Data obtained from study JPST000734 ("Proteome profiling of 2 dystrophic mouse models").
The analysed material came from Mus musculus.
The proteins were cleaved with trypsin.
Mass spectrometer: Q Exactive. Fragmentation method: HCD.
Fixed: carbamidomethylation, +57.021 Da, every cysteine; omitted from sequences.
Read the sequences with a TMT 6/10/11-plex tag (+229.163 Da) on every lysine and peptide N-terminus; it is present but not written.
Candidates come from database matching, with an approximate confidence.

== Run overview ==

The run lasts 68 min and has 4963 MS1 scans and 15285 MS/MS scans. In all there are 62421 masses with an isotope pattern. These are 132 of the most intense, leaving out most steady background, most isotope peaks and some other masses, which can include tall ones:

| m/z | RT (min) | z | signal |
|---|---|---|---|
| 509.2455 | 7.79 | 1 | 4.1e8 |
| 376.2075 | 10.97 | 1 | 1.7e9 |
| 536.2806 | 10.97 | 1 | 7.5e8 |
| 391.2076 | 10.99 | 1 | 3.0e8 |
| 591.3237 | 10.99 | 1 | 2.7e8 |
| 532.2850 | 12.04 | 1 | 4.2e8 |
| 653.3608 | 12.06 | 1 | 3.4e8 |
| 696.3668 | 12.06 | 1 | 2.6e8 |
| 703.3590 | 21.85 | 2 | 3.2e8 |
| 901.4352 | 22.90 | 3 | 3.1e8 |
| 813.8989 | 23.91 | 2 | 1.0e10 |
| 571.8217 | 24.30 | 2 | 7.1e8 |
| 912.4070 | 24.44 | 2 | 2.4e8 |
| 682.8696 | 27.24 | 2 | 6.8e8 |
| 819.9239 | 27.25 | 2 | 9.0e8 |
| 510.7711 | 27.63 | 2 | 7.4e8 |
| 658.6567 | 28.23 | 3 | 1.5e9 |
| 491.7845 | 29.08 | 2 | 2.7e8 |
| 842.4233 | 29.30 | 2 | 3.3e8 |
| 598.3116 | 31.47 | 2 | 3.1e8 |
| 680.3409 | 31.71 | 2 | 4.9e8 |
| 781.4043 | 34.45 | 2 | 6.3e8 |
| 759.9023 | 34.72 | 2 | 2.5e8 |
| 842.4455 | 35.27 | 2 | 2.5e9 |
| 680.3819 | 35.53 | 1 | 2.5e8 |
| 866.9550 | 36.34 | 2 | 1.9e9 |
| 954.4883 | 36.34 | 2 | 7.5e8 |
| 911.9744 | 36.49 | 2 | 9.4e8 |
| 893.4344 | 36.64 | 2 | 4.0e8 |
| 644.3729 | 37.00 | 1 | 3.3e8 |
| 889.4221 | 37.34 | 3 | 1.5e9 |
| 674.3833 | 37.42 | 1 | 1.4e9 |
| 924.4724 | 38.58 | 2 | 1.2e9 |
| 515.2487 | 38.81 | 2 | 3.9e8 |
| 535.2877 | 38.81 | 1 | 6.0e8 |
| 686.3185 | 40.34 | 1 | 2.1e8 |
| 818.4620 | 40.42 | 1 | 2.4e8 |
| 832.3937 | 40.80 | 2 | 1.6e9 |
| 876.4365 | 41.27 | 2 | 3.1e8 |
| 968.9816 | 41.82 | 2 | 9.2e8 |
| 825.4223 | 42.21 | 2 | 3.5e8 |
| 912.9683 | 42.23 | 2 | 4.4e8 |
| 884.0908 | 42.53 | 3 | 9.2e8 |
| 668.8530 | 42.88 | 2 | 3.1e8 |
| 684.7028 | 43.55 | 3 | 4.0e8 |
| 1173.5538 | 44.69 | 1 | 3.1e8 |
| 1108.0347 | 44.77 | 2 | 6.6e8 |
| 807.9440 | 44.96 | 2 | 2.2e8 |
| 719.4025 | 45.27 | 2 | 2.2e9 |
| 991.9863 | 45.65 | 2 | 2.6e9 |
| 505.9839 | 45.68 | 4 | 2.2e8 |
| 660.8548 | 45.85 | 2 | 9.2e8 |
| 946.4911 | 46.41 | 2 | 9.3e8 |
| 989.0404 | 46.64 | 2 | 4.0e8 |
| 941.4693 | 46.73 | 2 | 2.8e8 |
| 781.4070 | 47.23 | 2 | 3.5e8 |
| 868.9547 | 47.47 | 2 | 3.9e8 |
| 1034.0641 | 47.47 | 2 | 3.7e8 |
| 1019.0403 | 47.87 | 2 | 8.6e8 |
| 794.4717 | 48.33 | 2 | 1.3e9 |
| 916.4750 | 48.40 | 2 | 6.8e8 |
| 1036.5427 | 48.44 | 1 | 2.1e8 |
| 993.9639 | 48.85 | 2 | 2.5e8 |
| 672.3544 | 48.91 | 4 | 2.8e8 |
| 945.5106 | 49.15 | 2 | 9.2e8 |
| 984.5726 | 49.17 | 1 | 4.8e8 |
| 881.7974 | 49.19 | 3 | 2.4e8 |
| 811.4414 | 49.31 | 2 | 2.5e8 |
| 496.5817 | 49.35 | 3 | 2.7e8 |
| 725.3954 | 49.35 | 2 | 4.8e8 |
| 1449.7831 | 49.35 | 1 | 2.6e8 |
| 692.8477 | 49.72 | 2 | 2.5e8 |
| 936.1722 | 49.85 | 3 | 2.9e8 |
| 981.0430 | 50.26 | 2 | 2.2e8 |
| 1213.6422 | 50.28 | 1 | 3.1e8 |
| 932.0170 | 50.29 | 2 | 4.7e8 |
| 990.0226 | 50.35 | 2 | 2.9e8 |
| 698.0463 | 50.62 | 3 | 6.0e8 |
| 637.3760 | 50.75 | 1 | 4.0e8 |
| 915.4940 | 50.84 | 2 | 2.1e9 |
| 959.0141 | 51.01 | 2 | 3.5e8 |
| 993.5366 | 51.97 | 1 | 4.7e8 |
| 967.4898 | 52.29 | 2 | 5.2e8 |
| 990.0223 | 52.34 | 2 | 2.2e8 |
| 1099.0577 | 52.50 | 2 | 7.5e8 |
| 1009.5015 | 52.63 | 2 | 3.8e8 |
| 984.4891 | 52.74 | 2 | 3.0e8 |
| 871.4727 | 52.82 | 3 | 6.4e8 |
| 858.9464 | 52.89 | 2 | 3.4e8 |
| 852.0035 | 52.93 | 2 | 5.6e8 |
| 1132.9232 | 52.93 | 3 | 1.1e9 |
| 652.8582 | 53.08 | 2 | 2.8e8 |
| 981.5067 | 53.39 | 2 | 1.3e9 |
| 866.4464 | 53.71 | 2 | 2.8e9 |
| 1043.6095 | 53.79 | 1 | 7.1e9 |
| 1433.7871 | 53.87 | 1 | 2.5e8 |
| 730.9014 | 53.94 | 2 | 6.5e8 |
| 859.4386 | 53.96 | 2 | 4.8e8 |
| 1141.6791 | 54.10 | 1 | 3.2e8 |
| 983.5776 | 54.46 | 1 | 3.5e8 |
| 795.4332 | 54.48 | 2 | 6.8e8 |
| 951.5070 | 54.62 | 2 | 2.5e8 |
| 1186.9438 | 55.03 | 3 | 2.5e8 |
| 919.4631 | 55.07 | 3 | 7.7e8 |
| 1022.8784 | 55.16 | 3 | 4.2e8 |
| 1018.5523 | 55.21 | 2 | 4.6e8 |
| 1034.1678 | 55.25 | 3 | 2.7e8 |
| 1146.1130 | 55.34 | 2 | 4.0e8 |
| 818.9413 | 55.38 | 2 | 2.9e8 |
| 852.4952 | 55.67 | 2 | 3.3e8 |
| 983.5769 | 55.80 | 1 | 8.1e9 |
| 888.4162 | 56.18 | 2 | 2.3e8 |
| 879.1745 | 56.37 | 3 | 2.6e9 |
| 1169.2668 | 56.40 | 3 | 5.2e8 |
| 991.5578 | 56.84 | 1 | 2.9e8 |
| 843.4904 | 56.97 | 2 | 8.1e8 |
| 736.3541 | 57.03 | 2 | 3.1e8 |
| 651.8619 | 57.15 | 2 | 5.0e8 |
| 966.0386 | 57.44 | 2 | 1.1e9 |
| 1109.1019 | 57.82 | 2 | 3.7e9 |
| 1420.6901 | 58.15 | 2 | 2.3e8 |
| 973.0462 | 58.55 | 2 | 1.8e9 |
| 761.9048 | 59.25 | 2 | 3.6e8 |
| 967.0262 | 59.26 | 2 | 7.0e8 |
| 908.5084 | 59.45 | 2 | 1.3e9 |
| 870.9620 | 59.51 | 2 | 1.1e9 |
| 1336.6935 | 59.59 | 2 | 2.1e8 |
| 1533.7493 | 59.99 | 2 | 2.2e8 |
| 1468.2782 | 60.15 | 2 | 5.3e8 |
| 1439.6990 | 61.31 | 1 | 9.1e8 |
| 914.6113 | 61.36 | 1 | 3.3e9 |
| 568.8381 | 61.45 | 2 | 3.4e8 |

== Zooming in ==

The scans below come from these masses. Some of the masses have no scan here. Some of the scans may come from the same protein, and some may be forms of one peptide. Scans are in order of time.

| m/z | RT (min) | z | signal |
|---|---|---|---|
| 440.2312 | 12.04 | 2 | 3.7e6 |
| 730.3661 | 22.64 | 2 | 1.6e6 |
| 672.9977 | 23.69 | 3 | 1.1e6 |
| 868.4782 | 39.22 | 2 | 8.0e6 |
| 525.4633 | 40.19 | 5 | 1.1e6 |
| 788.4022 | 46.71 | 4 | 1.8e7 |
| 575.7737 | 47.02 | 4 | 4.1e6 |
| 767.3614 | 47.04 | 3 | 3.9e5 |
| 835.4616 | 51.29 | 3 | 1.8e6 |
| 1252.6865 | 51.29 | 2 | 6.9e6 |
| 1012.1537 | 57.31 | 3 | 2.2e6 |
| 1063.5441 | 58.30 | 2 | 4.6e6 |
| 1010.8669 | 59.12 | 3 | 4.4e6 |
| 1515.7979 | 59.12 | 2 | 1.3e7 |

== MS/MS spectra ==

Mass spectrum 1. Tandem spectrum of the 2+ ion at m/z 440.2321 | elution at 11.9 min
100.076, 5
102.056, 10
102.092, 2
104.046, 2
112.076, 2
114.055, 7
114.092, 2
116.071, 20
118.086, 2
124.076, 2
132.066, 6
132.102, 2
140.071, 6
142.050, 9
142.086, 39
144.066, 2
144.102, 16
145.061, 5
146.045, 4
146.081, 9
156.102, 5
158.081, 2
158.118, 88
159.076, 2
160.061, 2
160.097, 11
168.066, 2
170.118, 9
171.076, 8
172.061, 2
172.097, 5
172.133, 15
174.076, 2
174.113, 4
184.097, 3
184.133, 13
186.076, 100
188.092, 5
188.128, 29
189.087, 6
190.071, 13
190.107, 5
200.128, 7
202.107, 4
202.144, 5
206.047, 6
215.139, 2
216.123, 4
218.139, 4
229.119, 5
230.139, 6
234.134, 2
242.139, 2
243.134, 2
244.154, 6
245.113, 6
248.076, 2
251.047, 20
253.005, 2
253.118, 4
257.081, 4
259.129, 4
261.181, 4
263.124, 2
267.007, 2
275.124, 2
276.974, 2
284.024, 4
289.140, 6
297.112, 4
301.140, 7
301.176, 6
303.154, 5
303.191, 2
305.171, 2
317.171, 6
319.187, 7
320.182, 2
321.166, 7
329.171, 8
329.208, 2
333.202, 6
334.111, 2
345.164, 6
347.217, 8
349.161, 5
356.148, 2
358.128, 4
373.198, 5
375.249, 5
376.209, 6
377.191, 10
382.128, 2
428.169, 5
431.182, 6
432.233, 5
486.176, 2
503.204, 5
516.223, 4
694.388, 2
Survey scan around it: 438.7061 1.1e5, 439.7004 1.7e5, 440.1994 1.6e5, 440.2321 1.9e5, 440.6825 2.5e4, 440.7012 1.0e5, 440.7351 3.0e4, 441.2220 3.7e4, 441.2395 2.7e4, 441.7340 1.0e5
Rank 1: no confident match

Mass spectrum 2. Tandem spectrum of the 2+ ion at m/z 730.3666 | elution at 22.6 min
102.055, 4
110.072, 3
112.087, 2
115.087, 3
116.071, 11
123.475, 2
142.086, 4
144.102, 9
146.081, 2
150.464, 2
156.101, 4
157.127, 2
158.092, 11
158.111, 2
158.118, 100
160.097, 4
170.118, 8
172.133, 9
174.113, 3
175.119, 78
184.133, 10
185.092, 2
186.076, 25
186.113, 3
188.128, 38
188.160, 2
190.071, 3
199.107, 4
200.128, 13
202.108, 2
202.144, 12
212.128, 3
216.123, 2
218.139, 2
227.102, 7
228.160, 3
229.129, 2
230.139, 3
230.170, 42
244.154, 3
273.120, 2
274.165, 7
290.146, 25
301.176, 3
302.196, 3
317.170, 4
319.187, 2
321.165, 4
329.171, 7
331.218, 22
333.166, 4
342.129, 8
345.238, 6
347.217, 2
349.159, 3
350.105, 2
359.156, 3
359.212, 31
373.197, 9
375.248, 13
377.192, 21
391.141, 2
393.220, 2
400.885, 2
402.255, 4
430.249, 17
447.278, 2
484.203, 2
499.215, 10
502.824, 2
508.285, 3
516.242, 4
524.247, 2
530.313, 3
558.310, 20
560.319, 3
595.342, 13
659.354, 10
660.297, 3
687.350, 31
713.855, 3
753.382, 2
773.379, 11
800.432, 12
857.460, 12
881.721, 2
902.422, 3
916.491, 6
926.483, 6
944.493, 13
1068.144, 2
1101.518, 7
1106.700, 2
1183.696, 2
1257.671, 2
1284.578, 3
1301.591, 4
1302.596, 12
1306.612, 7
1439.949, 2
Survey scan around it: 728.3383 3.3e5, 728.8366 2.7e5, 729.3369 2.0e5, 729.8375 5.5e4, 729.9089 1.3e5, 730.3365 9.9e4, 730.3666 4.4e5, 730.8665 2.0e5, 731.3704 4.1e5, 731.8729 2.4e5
Rank 1: EAQELGSPEDR
Estimated confidence: 0.99
Peak assignments:
imm. E: 102.055
imm. R-NH3: 112.087
y1-NH3: 158.092
y1: 175.119
tag ion: 230.170
y2-NH3: 273.120
y2: 290.146
a1: 331.218
int PED: 342.129
b1: 359.212
a2: 402.255
b2: 430.249
y4-NH3: 499.215
y4: 516.242
a3: 530.313
b3: 558.310
a4: 659.354
y6: 660.297
b4: 687.350
y7: 773.379
b5: 800.432
b6: 857.460
y8: 902.422
a7: 916.491
b7-H2O: 926.483
b7: 944.493
y10: 1101.518

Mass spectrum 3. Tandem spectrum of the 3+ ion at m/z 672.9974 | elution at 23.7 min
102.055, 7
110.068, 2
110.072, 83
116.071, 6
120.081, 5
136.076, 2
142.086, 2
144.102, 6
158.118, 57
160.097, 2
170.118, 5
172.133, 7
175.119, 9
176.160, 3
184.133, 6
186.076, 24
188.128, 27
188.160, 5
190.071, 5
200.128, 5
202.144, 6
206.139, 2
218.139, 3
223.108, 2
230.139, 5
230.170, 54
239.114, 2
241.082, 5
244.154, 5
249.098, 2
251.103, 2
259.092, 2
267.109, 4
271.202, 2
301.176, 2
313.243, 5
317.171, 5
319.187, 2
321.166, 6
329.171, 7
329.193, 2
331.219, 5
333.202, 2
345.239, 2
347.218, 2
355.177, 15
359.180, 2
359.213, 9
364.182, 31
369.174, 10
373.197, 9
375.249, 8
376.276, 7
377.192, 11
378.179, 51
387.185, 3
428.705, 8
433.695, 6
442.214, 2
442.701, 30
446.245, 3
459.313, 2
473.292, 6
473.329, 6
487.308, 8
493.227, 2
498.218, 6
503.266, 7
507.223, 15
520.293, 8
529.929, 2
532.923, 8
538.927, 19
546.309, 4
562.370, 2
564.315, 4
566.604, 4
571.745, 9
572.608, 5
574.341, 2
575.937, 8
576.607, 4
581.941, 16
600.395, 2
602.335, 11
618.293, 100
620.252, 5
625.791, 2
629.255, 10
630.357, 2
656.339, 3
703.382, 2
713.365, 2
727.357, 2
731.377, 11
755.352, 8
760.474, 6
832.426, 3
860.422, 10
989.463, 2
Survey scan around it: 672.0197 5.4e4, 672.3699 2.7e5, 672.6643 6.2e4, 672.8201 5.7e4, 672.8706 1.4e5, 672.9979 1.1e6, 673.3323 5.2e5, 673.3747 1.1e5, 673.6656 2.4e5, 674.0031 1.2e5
Rank 1: ESGDHEEEDKEIAA
Estimated confidence: 0.99
Peak assignments:
imm. E: 102.055
imm. H: 110.072
tag ion: 230.170
a1: 331.219
b1: 359.213
b5-H2O++: 369.174
b5++: 378.179
b6-H2O++: 433.695
b6++: 442.701
b2: 446.245
b7-H2O++: 498.218
b3: 503.266
b7++: 507.223
b8++: 571.745
int KEI: 600.395
int EDK: 602.335
b4: 618.293
b9-H2O++: 620.252
b9++: 629.255
a5: 727.357
int EEDK: 731.377
b5: 755.352
y5: 760.474

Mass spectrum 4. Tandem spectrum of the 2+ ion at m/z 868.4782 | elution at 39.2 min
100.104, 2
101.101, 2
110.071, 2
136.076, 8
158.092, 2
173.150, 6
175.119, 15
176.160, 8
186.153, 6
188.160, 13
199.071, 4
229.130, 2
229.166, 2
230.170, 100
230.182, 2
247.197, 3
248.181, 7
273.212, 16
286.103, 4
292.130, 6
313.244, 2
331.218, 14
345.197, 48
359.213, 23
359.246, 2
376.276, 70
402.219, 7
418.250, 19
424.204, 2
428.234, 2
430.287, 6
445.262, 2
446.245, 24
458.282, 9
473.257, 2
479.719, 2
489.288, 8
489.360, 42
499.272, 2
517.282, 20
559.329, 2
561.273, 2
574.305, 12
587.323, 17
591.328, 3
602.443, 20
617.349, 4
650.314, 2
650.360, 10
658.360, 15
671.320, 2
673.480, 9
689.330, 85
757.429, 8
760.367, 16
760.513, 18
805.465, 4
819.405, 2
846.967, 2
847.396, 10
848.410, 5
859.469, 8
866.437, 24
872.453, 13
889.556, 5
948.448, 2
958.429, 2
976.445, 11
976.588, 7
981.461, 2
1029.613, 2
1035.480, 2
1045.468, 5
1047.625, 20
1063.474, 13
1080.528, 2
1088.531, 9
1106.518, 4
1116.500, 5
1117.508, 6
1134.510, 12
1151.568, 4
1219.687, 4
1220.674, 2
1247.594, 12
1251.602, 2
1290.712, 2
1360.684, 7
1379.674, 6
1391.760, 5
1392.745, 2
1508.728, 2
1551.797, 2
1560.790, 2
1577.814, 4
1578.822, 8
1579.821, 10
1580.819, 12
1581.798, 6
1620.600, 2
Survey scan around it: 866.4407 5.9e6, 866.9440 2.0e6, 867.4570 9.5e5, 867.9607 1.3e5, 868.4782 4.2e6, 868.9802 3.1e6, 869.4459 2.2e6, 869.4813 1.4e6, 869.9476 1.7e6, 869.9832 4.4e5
Rank 1: DTAGDASESALLK
Estimated confidence: 0.99
Peak assignments:
tag ion: 230.170
b1: 345.197
y1-NH3: 359.246
y1: 376.276
a2: 418.250
b2-H2O: 428.234
b2: 446.245
a3: 489.288
y2: 489.360
b3-H2O: 499.272
b3: 517.282
b4: 574.305
y3: 602.443
b5-H2O: 671.320
y4: 673.480
b5: 689.330
b6: 760.367
y5: 760.513
a7: 819.405
b7: 847.396
parent-H2O++: 859.469
y6: 889.556
a8: 948.448
b8-H2O: 958.429
b8: 976.445
y7: 976.588
y8-H2O: 1029.613
a9: 1035.480
b9-H2O: 1045.468
y8: 1047.625
b9: 1063.474
a10: 1106.518
b10-H2O: 1116.500
b10-H2O isotope: 1117.508
b10: 1134.510
b11: 1247.594
y11: 1290.712
b12: 1360.684
y12: 1391.760

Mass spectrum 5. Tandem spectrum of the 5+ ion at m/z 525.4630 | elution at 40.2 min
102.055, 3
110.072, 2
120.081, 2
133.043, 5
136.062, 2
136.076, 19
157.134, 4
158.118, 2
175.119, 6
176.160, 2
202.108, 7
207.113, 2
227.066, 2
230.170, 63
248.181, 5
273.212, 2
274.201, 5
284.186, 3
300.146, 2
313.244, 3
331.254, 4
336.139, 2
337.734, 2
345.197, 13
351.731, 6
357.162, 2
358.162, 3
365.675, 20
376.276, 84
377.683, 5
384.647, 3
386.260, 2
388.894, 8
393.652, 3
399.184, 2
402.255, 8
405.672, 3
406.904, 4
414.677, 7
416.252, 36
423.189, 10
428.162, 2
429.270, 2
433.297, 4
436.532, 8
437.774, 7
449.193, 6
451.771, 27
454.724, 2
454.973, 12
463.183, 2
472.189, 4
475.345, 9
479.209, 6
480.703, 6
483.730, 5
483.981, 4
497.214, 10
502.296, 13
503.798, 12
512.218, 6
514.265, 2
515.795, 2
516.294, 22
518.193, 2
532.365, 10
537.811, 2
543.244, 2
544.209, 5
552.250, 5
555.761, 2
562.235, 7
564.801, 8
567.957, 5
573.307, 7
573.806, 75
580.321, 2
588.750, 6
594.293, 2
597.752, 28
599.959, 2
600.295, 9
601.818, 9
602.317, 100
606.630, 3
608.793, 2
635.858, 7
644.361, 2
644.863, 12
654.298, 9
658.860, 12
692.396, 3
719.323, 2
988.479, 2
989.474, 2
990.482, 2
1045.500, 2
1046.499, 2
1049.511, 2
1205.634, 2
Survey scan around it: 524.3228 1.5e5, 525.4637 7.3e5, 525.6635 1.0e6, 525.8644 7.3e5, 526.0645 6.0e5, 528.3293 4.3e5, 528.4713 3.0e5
Rank 1: DKEAEDGIIAYDDCGVK with a calcium ion in place of two protons (+37.947 Da); the site is not settled
Estimated confidence: 0.90
Peak assignments:
imm. E: 102.055
imm. C(cam): 133.043
imm. Y: 136.076
tag ion: 230.170
b1: 345.197
b2++: 351.731
y1: 376.276
y5-NH3++: 414.677
b3++: 416.252
y5++: 423.189
b4++: 451.771
y6-NH3++: 472.189
y2: 475.345
y6++: 480.703
b5++: 516.294
y3: 532.365
y7++: 562.235
b6-H2O++: 564.801
b6++: 573.806
y8-H2O++: 588.750
y8++: 597.752
b7++: 602.317
y9++: 654.298
b8++: 658.860
y4: 692.396

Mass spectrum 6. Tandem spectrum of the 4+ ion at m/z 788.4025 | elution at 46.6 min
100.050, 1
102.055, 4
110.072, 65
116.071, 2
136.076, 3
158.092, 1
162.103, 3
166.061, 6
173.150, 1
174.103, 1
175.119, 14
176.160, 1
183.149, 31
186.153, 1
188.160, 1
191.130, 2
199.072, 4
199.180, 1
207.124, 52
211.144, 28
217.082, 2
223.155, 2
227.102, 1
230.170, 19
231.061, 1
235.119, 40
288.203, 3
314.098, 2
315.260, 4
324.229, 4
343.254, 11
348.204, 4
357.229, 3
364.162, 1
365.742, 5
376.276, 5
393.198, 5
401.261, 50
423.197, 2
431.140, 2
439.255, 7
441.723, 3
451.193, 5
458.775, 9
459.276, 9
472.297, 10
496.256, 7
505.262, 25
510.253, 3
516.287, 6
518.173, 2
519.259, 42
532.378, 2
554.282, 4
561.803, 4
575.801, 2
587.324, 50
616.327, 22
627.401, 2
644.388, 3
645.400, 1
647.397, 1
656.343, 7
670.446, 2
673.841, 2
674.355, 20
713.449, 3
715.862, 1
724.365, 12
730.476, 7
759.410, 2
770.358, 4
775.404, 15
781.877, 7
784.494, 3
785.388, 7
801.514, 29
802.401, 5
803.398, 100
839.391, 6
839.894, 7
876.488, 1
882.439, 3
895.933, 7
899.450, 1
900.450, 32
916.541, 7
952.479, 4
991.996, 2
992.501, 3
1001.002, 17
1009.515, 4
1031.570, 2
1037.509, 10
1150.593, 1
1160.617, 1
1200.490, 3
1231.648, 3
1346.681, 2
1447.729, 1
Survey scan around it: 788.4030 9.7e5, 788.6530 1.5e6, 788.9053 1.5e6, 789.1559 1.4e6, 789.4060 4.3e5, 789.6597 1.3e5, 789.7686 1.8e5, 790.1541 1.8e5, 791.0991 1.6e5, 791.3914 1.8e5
Rank 1: IEDSEPHIPLIDDTDAEDDAPTKR
Estimated confidence: 0.99
Peak assignments:
imm. E: 102.055
imm. H: 110.072
y1-NH3: 158.092
y1: 175.119
int IP-CO: 183.149
int SE-H2O: 199.072
int PH-CO: 207.124
int IP: 211.144
int SE: 217.082
int EP: 227.102
tag ion: 230.170
int DD: 231.061
int PH: 235.119
a1: 315.260
int IPL: 324.229
b1: 343.254
int PHI: 348.204
y4-NH3++: 357.229
int EPH: 364.162
y4++: 365.742
y5++: 401.261
int DAED: 431.140
int PLID: 439.255
int SEPH: 451.193
y6++: 458.775
y6++ isotope: 459.276
b2: 472.297
b7-H2O++: 510.253
y7++: 516.287
b7++: 519.259
y2: 532.378
int PLIDD: 554.282
b8++: 575.801
b3: 587.324
y9++: 616.327
int APTK: 627.401
b4-H2O: 656.343
y10++: 673.841
b4: 674.355
y4-NH3: 713.449
y11++: 724.365
y4: 730.476
a5: 775.404
y12++: 781.877
y5-NH3: 784.494
b5-H2O: 785.388
y5: 801.514
b5: 803.398
y13++: 839.391
y13++ isotope: 839.894
b6-H2O: 882.439
y14++: 895.933
b6: 900.450
y6: 916.541
y15++: 952.479
y16-H2O++: 991.996
y16-H2O++ isotope: 992.501
y16++: 1001.002
a7: 1009.515
y7: 1031.570
b7: 1037.509
b8: 1150.593
y8: 1160.617
y9: 1231.648
y10: 1346.681
y11: 1447.729

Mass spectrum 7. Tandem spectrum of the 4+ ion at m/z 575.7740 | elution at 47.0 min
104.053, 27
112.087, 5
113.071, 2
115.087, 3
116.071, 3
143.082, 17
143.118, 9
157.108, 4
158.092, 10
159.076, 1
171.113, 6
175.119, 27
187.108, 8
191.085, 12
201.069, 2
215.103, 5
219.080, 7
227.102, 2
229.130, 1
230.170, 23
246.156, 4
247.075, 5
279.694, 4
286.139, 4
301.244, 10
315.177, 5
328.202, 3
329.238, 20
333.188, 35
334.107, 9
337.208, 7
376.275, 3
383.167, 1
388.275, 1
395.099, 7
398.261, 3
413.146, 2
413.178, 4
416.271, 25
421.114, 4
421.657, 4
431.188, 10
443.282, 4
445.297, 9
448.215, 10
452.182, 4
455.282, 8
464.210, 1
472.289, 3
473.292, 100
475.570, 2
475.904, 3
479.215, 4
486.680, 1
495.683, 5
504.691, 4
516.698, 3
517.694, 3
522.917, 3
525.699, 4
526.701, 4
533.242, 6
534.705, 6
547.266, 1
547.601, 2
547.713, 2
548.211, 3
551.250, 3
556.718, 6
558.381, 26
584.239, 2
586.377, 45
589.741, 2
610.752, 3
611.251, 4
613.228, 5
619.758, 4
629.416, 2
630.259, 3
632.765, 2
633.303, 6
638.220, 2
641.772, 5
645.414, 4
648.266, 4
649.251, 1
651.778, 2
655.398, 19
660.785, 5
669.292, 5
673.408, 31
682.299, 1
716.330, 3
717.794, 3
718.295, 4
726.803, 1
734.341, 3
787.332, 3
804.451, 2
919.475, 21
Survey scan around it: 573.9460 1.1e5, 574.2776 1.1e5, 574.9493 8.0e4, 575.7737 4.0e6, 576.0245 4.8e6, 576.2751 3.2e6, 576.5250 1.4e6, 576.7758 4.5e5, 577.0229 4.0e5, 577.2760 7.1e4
Rank 1: VSGISMDVAVPENTGQDSAR, carrying a calcium ion in place of two protons (+37.947 Da) at an undetermined site
Estimated confidence: 0.90
Peak assignments:
imm. M: 104.053
imm. R-NH3: 112.087
int GI-CO: 143.118
y1-H2O: 157.108
y1-NH3: 158.092
int TG: 159.076
int GI: 171.113
y1: 175.119
int DV-CO: 187.108
int SM-CO: 191.085
int SM-H2O: 201.069
int DV: 215.103
int SM: 219.080
y2-NH3: 229.130
tag ion: 230.170
y2: 246.156
int MD: 247.075
int DVA: 286.139
a1: 301.244
y3-H2O: 315.177
b1: 329.238
y3: 333.188
int SMD: 334.107
a2: 388.275
b2-H2O: 398.261
b2: 416.271
y4-NH3: 431.188
a3: 445.297
y4: 448.215
b3-H2O: 455.282
b3: 473.292
y10-H2O++: 547.713
y10-H2O++ isotope: 548.211
y10++: 556.718
a4: 558.381
b4: 586.377
y12-H2O++: 632.765
y12++: 641.772
a5: 645.414
b5-H2O: 655.398
b5: 673.408
y13-H2O++: 682.299
y7-H2O: 716.330
y7: 734.341
b6: 804.451
b7: 919.475

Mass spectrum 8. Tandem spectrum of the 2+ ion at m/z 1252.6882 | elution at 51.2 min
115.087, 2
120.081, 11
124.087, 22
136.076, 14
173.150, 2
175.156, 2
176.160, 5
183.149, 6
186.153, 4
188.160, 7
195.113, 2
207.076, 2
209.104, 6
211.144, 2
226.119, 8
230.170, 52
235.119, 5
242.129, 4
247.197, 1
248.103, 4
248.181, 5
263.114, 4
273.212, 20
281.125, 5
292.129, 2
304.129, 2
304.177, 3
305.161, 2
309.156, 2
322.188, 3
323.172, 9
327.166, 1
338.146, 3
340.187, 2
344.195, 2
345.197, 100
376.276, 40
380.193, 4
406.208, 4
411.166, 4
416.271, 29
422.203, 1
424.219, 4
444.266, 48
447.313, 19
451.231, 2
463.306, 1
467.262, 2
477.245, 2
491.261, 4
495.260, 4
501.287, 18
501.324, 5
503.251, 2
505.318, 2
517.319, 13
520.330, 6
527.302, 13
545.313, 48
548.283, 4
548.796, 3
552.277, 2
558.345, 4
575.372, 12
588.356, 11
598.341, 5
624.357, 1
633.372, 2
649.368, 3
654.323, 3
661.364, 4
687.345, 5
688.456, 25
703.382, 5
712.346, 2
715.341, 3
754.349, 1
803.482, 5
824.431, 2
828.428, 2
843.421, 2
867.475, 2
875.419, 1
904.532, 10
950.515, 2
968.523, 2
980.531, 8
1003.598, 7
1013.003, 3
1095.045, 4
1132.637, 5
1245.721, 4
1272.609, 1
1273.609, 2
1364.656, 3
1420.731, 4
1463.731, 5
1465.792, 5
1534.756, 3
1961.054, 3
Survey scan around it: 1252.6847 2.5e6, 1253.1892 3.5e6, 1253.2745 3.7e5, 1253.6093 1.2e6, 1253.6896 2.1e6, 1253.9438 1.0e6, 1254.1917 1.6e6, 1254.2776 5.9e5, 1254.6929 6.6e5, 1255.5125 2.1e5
Rank 1: DVTPPQTAGYIEVTDLQAK
Estimated confidence: 0.99
Peak assignments:
imm. Y: 136.076
int PP: 195.113
int PQ: 226.119
tag ion: 230.170
int AGY: 292.129
int PQT-H2O: 309.156
int PPQ: 323.172
int PQT: 327.166
b1: 345.197
y1: 376.276
a2: 416.271
int TPPQ: 424.219
b2: 444.266
y2: 447.313
int PPQTA: 495.260
a3: 517.319
b3-H2O: 527.302
b3: 545.313
int PPQTAG: 552.277
y3-NH3: 558.345
y3: 575.372
b4-H2O: 624.357
y4: 688.456
y5: 803.482
b6: 867.475
y6: 904.532
b7-H2O: 950.515
b7: 968.523
y16++: 980.531
y7: 1003.598
y8: 1132.637
y9: 1245.721

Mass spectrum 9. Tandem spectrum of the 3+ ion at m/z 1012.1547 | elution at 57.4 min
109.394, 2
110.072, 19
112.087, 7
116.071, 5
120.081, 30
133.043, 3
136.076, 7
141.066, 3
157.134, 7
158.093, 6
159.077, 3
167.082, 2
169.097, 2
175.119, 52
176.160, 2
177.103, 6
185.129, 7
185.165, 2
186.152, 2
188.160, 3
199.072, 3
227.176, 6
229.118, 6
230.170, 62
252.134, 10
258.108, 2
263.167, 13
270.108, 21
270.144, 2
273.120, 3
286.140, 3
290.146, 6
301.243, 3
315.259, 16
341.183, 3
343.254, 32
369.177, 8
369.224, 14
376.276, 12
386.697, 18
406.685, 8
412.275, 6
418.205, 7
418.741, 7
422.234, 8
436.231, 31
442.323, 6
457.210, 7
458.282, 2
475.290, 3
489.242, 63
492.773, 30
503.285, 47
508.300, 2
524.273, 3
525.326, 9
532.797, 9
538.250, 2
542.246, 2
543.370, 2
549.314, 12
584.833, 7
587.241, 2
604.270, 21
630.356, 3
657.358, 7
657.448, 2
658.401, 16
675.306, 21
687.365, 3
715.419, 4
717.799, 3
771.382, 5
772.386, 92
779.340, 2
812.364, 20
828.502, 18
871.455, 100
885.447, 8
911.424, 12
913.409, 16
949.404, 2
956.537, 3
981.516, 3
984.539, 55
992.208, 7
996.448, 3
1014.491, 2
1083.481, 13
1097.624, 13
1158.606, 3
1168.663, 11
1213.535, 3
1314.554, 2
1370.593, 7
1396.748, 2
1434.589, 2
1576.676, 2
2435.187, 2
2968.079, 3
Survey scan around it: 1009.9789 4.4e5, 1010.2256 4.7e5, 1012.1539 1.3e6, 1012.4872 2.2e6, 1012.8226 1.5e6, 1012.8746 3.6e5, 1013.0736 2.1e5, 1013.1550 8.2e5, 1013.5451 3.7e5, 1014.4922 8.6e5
Rank 1: LCPGDVILAIDGFGTESM(ox)THADAQDR
Estimated confidence: 0.99
Peak assignments:
imm. H: 110.072
imm. R-NH3: 112.087
imm. F: 120.081
imm. C(cam): 133.043
int GT-H2O: 141.066
int LA-CO: 157.134
y1-NH3: 158.093
int GT: 159.077
y1: 175.119
int LA: 185.129
int IL: 227.176
int ID: 229.118
tag ion: 230.170
int ADA: 258.108
int PGD: 270.108
y2-NH3: 273.120
int IDG: 286.140
y2: 290.146
a1: 315.259
b1: 343.254
int PGDV: 369.177
y7++: 406.685
y3: 418.205
y8++: 457.210
a2: 475.290
y4: 489.242
b2: 503.285
y5-NH3: 587.241
y5: 604.270
b4: 657.358
y6: 675.306
y13++: 717.799
b5: 772.386
y7: 812.364
b6: 871.455
y8: 913.409
b7: 984.539
y9-CH4SO: 996.448
y10-CH4SO: 1083.481
b8: 1097.624
b9: 1168.663
y13-CH4SO: 1370.593
y13: 1434.589

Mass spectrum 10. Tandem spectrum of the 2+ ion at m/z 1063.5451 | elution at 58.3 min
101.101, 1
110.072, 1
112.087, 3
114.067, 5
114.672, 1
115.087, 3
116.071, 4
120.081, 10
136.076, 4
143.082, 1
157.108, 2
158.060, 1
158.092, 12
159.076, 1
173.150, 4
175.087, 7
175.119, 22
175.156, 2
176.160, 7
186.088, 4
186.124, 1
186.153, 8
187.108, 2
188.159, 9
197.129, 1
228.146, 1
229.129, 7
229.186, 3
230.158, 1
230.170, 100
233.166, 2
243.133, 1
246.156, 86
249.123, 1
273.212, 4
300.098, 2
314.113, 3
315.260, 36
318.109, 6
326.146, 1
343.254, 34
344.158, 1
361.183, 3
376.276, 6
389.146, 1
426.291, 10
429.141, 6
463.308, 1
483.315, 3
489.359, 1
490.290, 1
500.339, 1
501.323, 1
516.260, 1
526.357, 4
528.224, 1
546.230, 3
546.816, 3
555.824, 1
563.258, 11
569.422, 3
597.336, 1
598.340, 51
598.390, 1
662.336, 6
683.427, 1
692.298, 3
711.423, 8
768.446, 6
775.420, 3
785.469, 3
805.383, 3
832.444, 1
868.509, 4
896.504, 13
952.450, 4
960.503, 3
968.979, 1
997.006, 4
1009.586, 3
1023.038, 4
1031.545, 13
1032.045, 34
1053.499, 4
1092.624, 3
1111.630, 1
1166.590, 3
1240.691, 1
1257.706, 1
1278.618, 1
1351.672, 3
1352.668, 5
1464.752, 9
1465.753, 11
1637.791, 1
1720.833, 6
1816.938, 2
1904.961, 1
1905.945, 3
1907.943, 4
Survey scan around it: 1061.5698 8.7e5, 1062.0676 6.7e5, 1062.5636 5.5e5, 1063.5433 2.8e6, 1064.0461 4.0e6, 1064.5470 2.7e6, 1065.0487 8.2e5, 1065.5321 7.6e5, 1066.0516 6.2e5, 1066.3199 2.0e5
Rank 1: LM(ox)GDLGQLTFLEW(ox)DAR
Estimated confidence: 0.90
Peak assignments:
imm. R-NH3: 112.087
imm. F: 120.081
y1-H2O: 157.108
y1-NH3: 158.092
y1: 175.119
y2-H2O: 228.146
y2-NH3: 229.129
tag ion: 230.170
y2: 246.156
a1: 315.260
b1: 343.254
y3-NH3: 344.158
y3: 361.183
int W(ox)DA: 389.146
b2-CH4SO: 426.291
b3-CH4SO: 483.315
b2: 490.290
y4-NH3: 546.230
y4: 563.258
b4-CH4SO: 598.340
b4: 662.336
y5: 692.298
b5-CH4SO: 711.423
b6-CH4SO: 768.446
b5: 775.420
y6: 805.383
b6: 832.444
b7-CH4SO: 896.504
y7: 952.450
b7: 960.503
b8-CH4SO: 1009.586
parent-CH4SO++: 1031.545
y8: 1053.499
y9: 1166.590
b10-CH4SO: 1257.706
y11: 1351.672
y12: 1464.752
y12 isotope: 1465.753
b14-CH4SO: 1816.938

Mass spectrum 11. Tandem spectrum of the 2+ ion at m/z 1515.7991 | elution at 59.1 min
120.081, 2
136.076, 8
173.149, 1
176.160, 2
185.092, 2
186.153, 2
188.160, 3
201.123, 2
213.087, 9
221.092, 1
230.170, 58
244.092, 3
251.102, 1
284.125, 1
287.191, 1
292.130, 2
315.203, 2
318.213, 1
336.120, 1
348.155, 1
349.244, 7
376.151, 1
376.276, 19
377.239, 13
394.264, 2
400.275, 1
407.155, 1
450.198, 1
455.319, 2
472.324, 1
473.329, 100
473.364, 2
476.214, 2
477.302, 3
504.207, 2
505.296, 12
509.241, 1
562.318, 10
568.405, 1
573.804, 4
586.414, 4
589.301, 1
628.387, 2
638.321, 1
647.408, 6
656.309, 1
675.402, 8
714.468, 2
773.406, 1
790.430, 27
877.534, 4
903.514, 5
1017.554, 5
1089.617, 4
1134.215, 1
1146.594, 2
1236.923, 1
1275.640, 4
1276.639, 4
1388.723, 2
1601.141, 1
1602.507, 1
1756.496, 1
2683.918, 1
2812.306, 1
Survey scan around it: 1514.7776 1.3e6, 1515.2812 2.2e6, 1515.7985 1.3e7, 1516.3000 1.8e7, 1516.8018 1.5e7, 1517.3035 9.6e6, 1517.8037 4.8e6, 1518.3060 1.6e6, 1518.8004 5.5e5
Rank 1: FQGLDLNEELYLGGYPDYGAIPK
Estimated confidence: 0.99
Peak assignments:
imm. F: 120.081
imm. Y: 136.076
int PD-CO: 185.092
int PD: 213.087
int GY: 221.092
tag ion: 230.170
int NE: 244.092
int YGA: 292.130
int DYG: 336.120
a1: 349.244
int YPD: 376.151
y1: 376.276
b1: 377.239
int DYGA: 407.155
y2-H2O: 455.319
y2: 473.329
a2: 477.302
int PDYGA: 504.207
b2: 505.296
b3: 562.318
y3-H2O: 568.405
y3: 586.414
a4: 647.408
b4: 675.402
y5: 714.468
b5-NH3: 773.406
b5: 790.430
y6: 877.534
b6: 903.514
b7: 1017.554
y8: 1089.617
b8: 1146.594
b9: 1275.640
b9 isotope: 1276.639
b10: 1388.723

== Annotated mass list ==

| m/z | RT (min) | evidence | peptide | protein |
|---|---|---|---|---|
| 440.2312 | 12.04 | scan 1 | unassigned | - |
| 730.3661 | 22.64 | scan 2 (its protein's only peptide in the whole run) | EAQELGSPEDR | Arhgef2 (rests on one peptide) |
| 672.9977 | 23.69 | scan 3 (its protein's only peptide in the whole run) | ESGDHEEEDKEIAA | Hdgf (rests on one peptide) |
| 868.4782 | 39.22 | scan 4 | DTAGDASESALLK | Atp1a2 |
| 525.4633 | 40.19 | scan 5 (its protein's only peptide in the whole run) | DKEAEDGIIAYDDCGVK plus a calcium ion in place of two protons (+37.947 Da), site not determined | Csde1 (rests on one peptide) |
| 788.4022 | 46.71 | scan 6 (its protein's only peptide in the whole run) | IEDSEPHIPLIDDTDAEDDAPTKR | Atp2b1 (rests on one peptide) |
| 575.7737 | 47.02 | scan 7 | VSGISMDVAVPENTGQDSAR + a calcium ion in place of two protons (+37.947 Da) (site open) | a variant or close relative of Hspg2 |
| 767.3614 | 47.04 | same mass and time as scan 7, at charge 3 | VSGISMDVAVPENTGQDSAR with a calcium ion in place of two protons (+37.947 Da) (unlocalised) | a variant or close relative of Hspg2 |
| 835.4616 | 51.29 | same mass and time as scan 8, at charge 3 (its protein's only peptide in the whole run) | DVTPPQTAGYIEVTDLQAK | Vwa8 (rests on one peptide) |
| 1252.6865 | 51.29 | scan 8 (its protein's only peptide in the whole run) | DVTPPQTAGYIEVTDLQAK | Vwa8 (rests on one peptide) |
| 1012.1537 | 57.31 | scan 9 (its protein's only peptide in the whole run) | LCPGDVILAIDGFGTESM(ox)THADAQDR | Pdlim3 (rests on one peptide) |
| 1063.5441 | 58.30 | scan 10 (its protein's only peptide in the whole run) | LM(ox)GDLGQLTFLEW(ox)DAR | Ndufa9 (rests on one peptide) |
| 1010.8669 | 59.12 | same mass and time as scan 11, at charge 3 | FQGLDLNEELYLGGYPDYGAIPK | Hspg2 |
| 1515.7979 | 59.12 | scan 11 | FQGLDLNEELYLGGYPDYGAIPK | Hspg2 |

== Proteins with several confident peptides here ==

- Scans 7 and 11: 2 peptides of Basement membrane-specific heparan sulfate proteoglycan core protein (Hspg2, Q05793) or of its close relatives.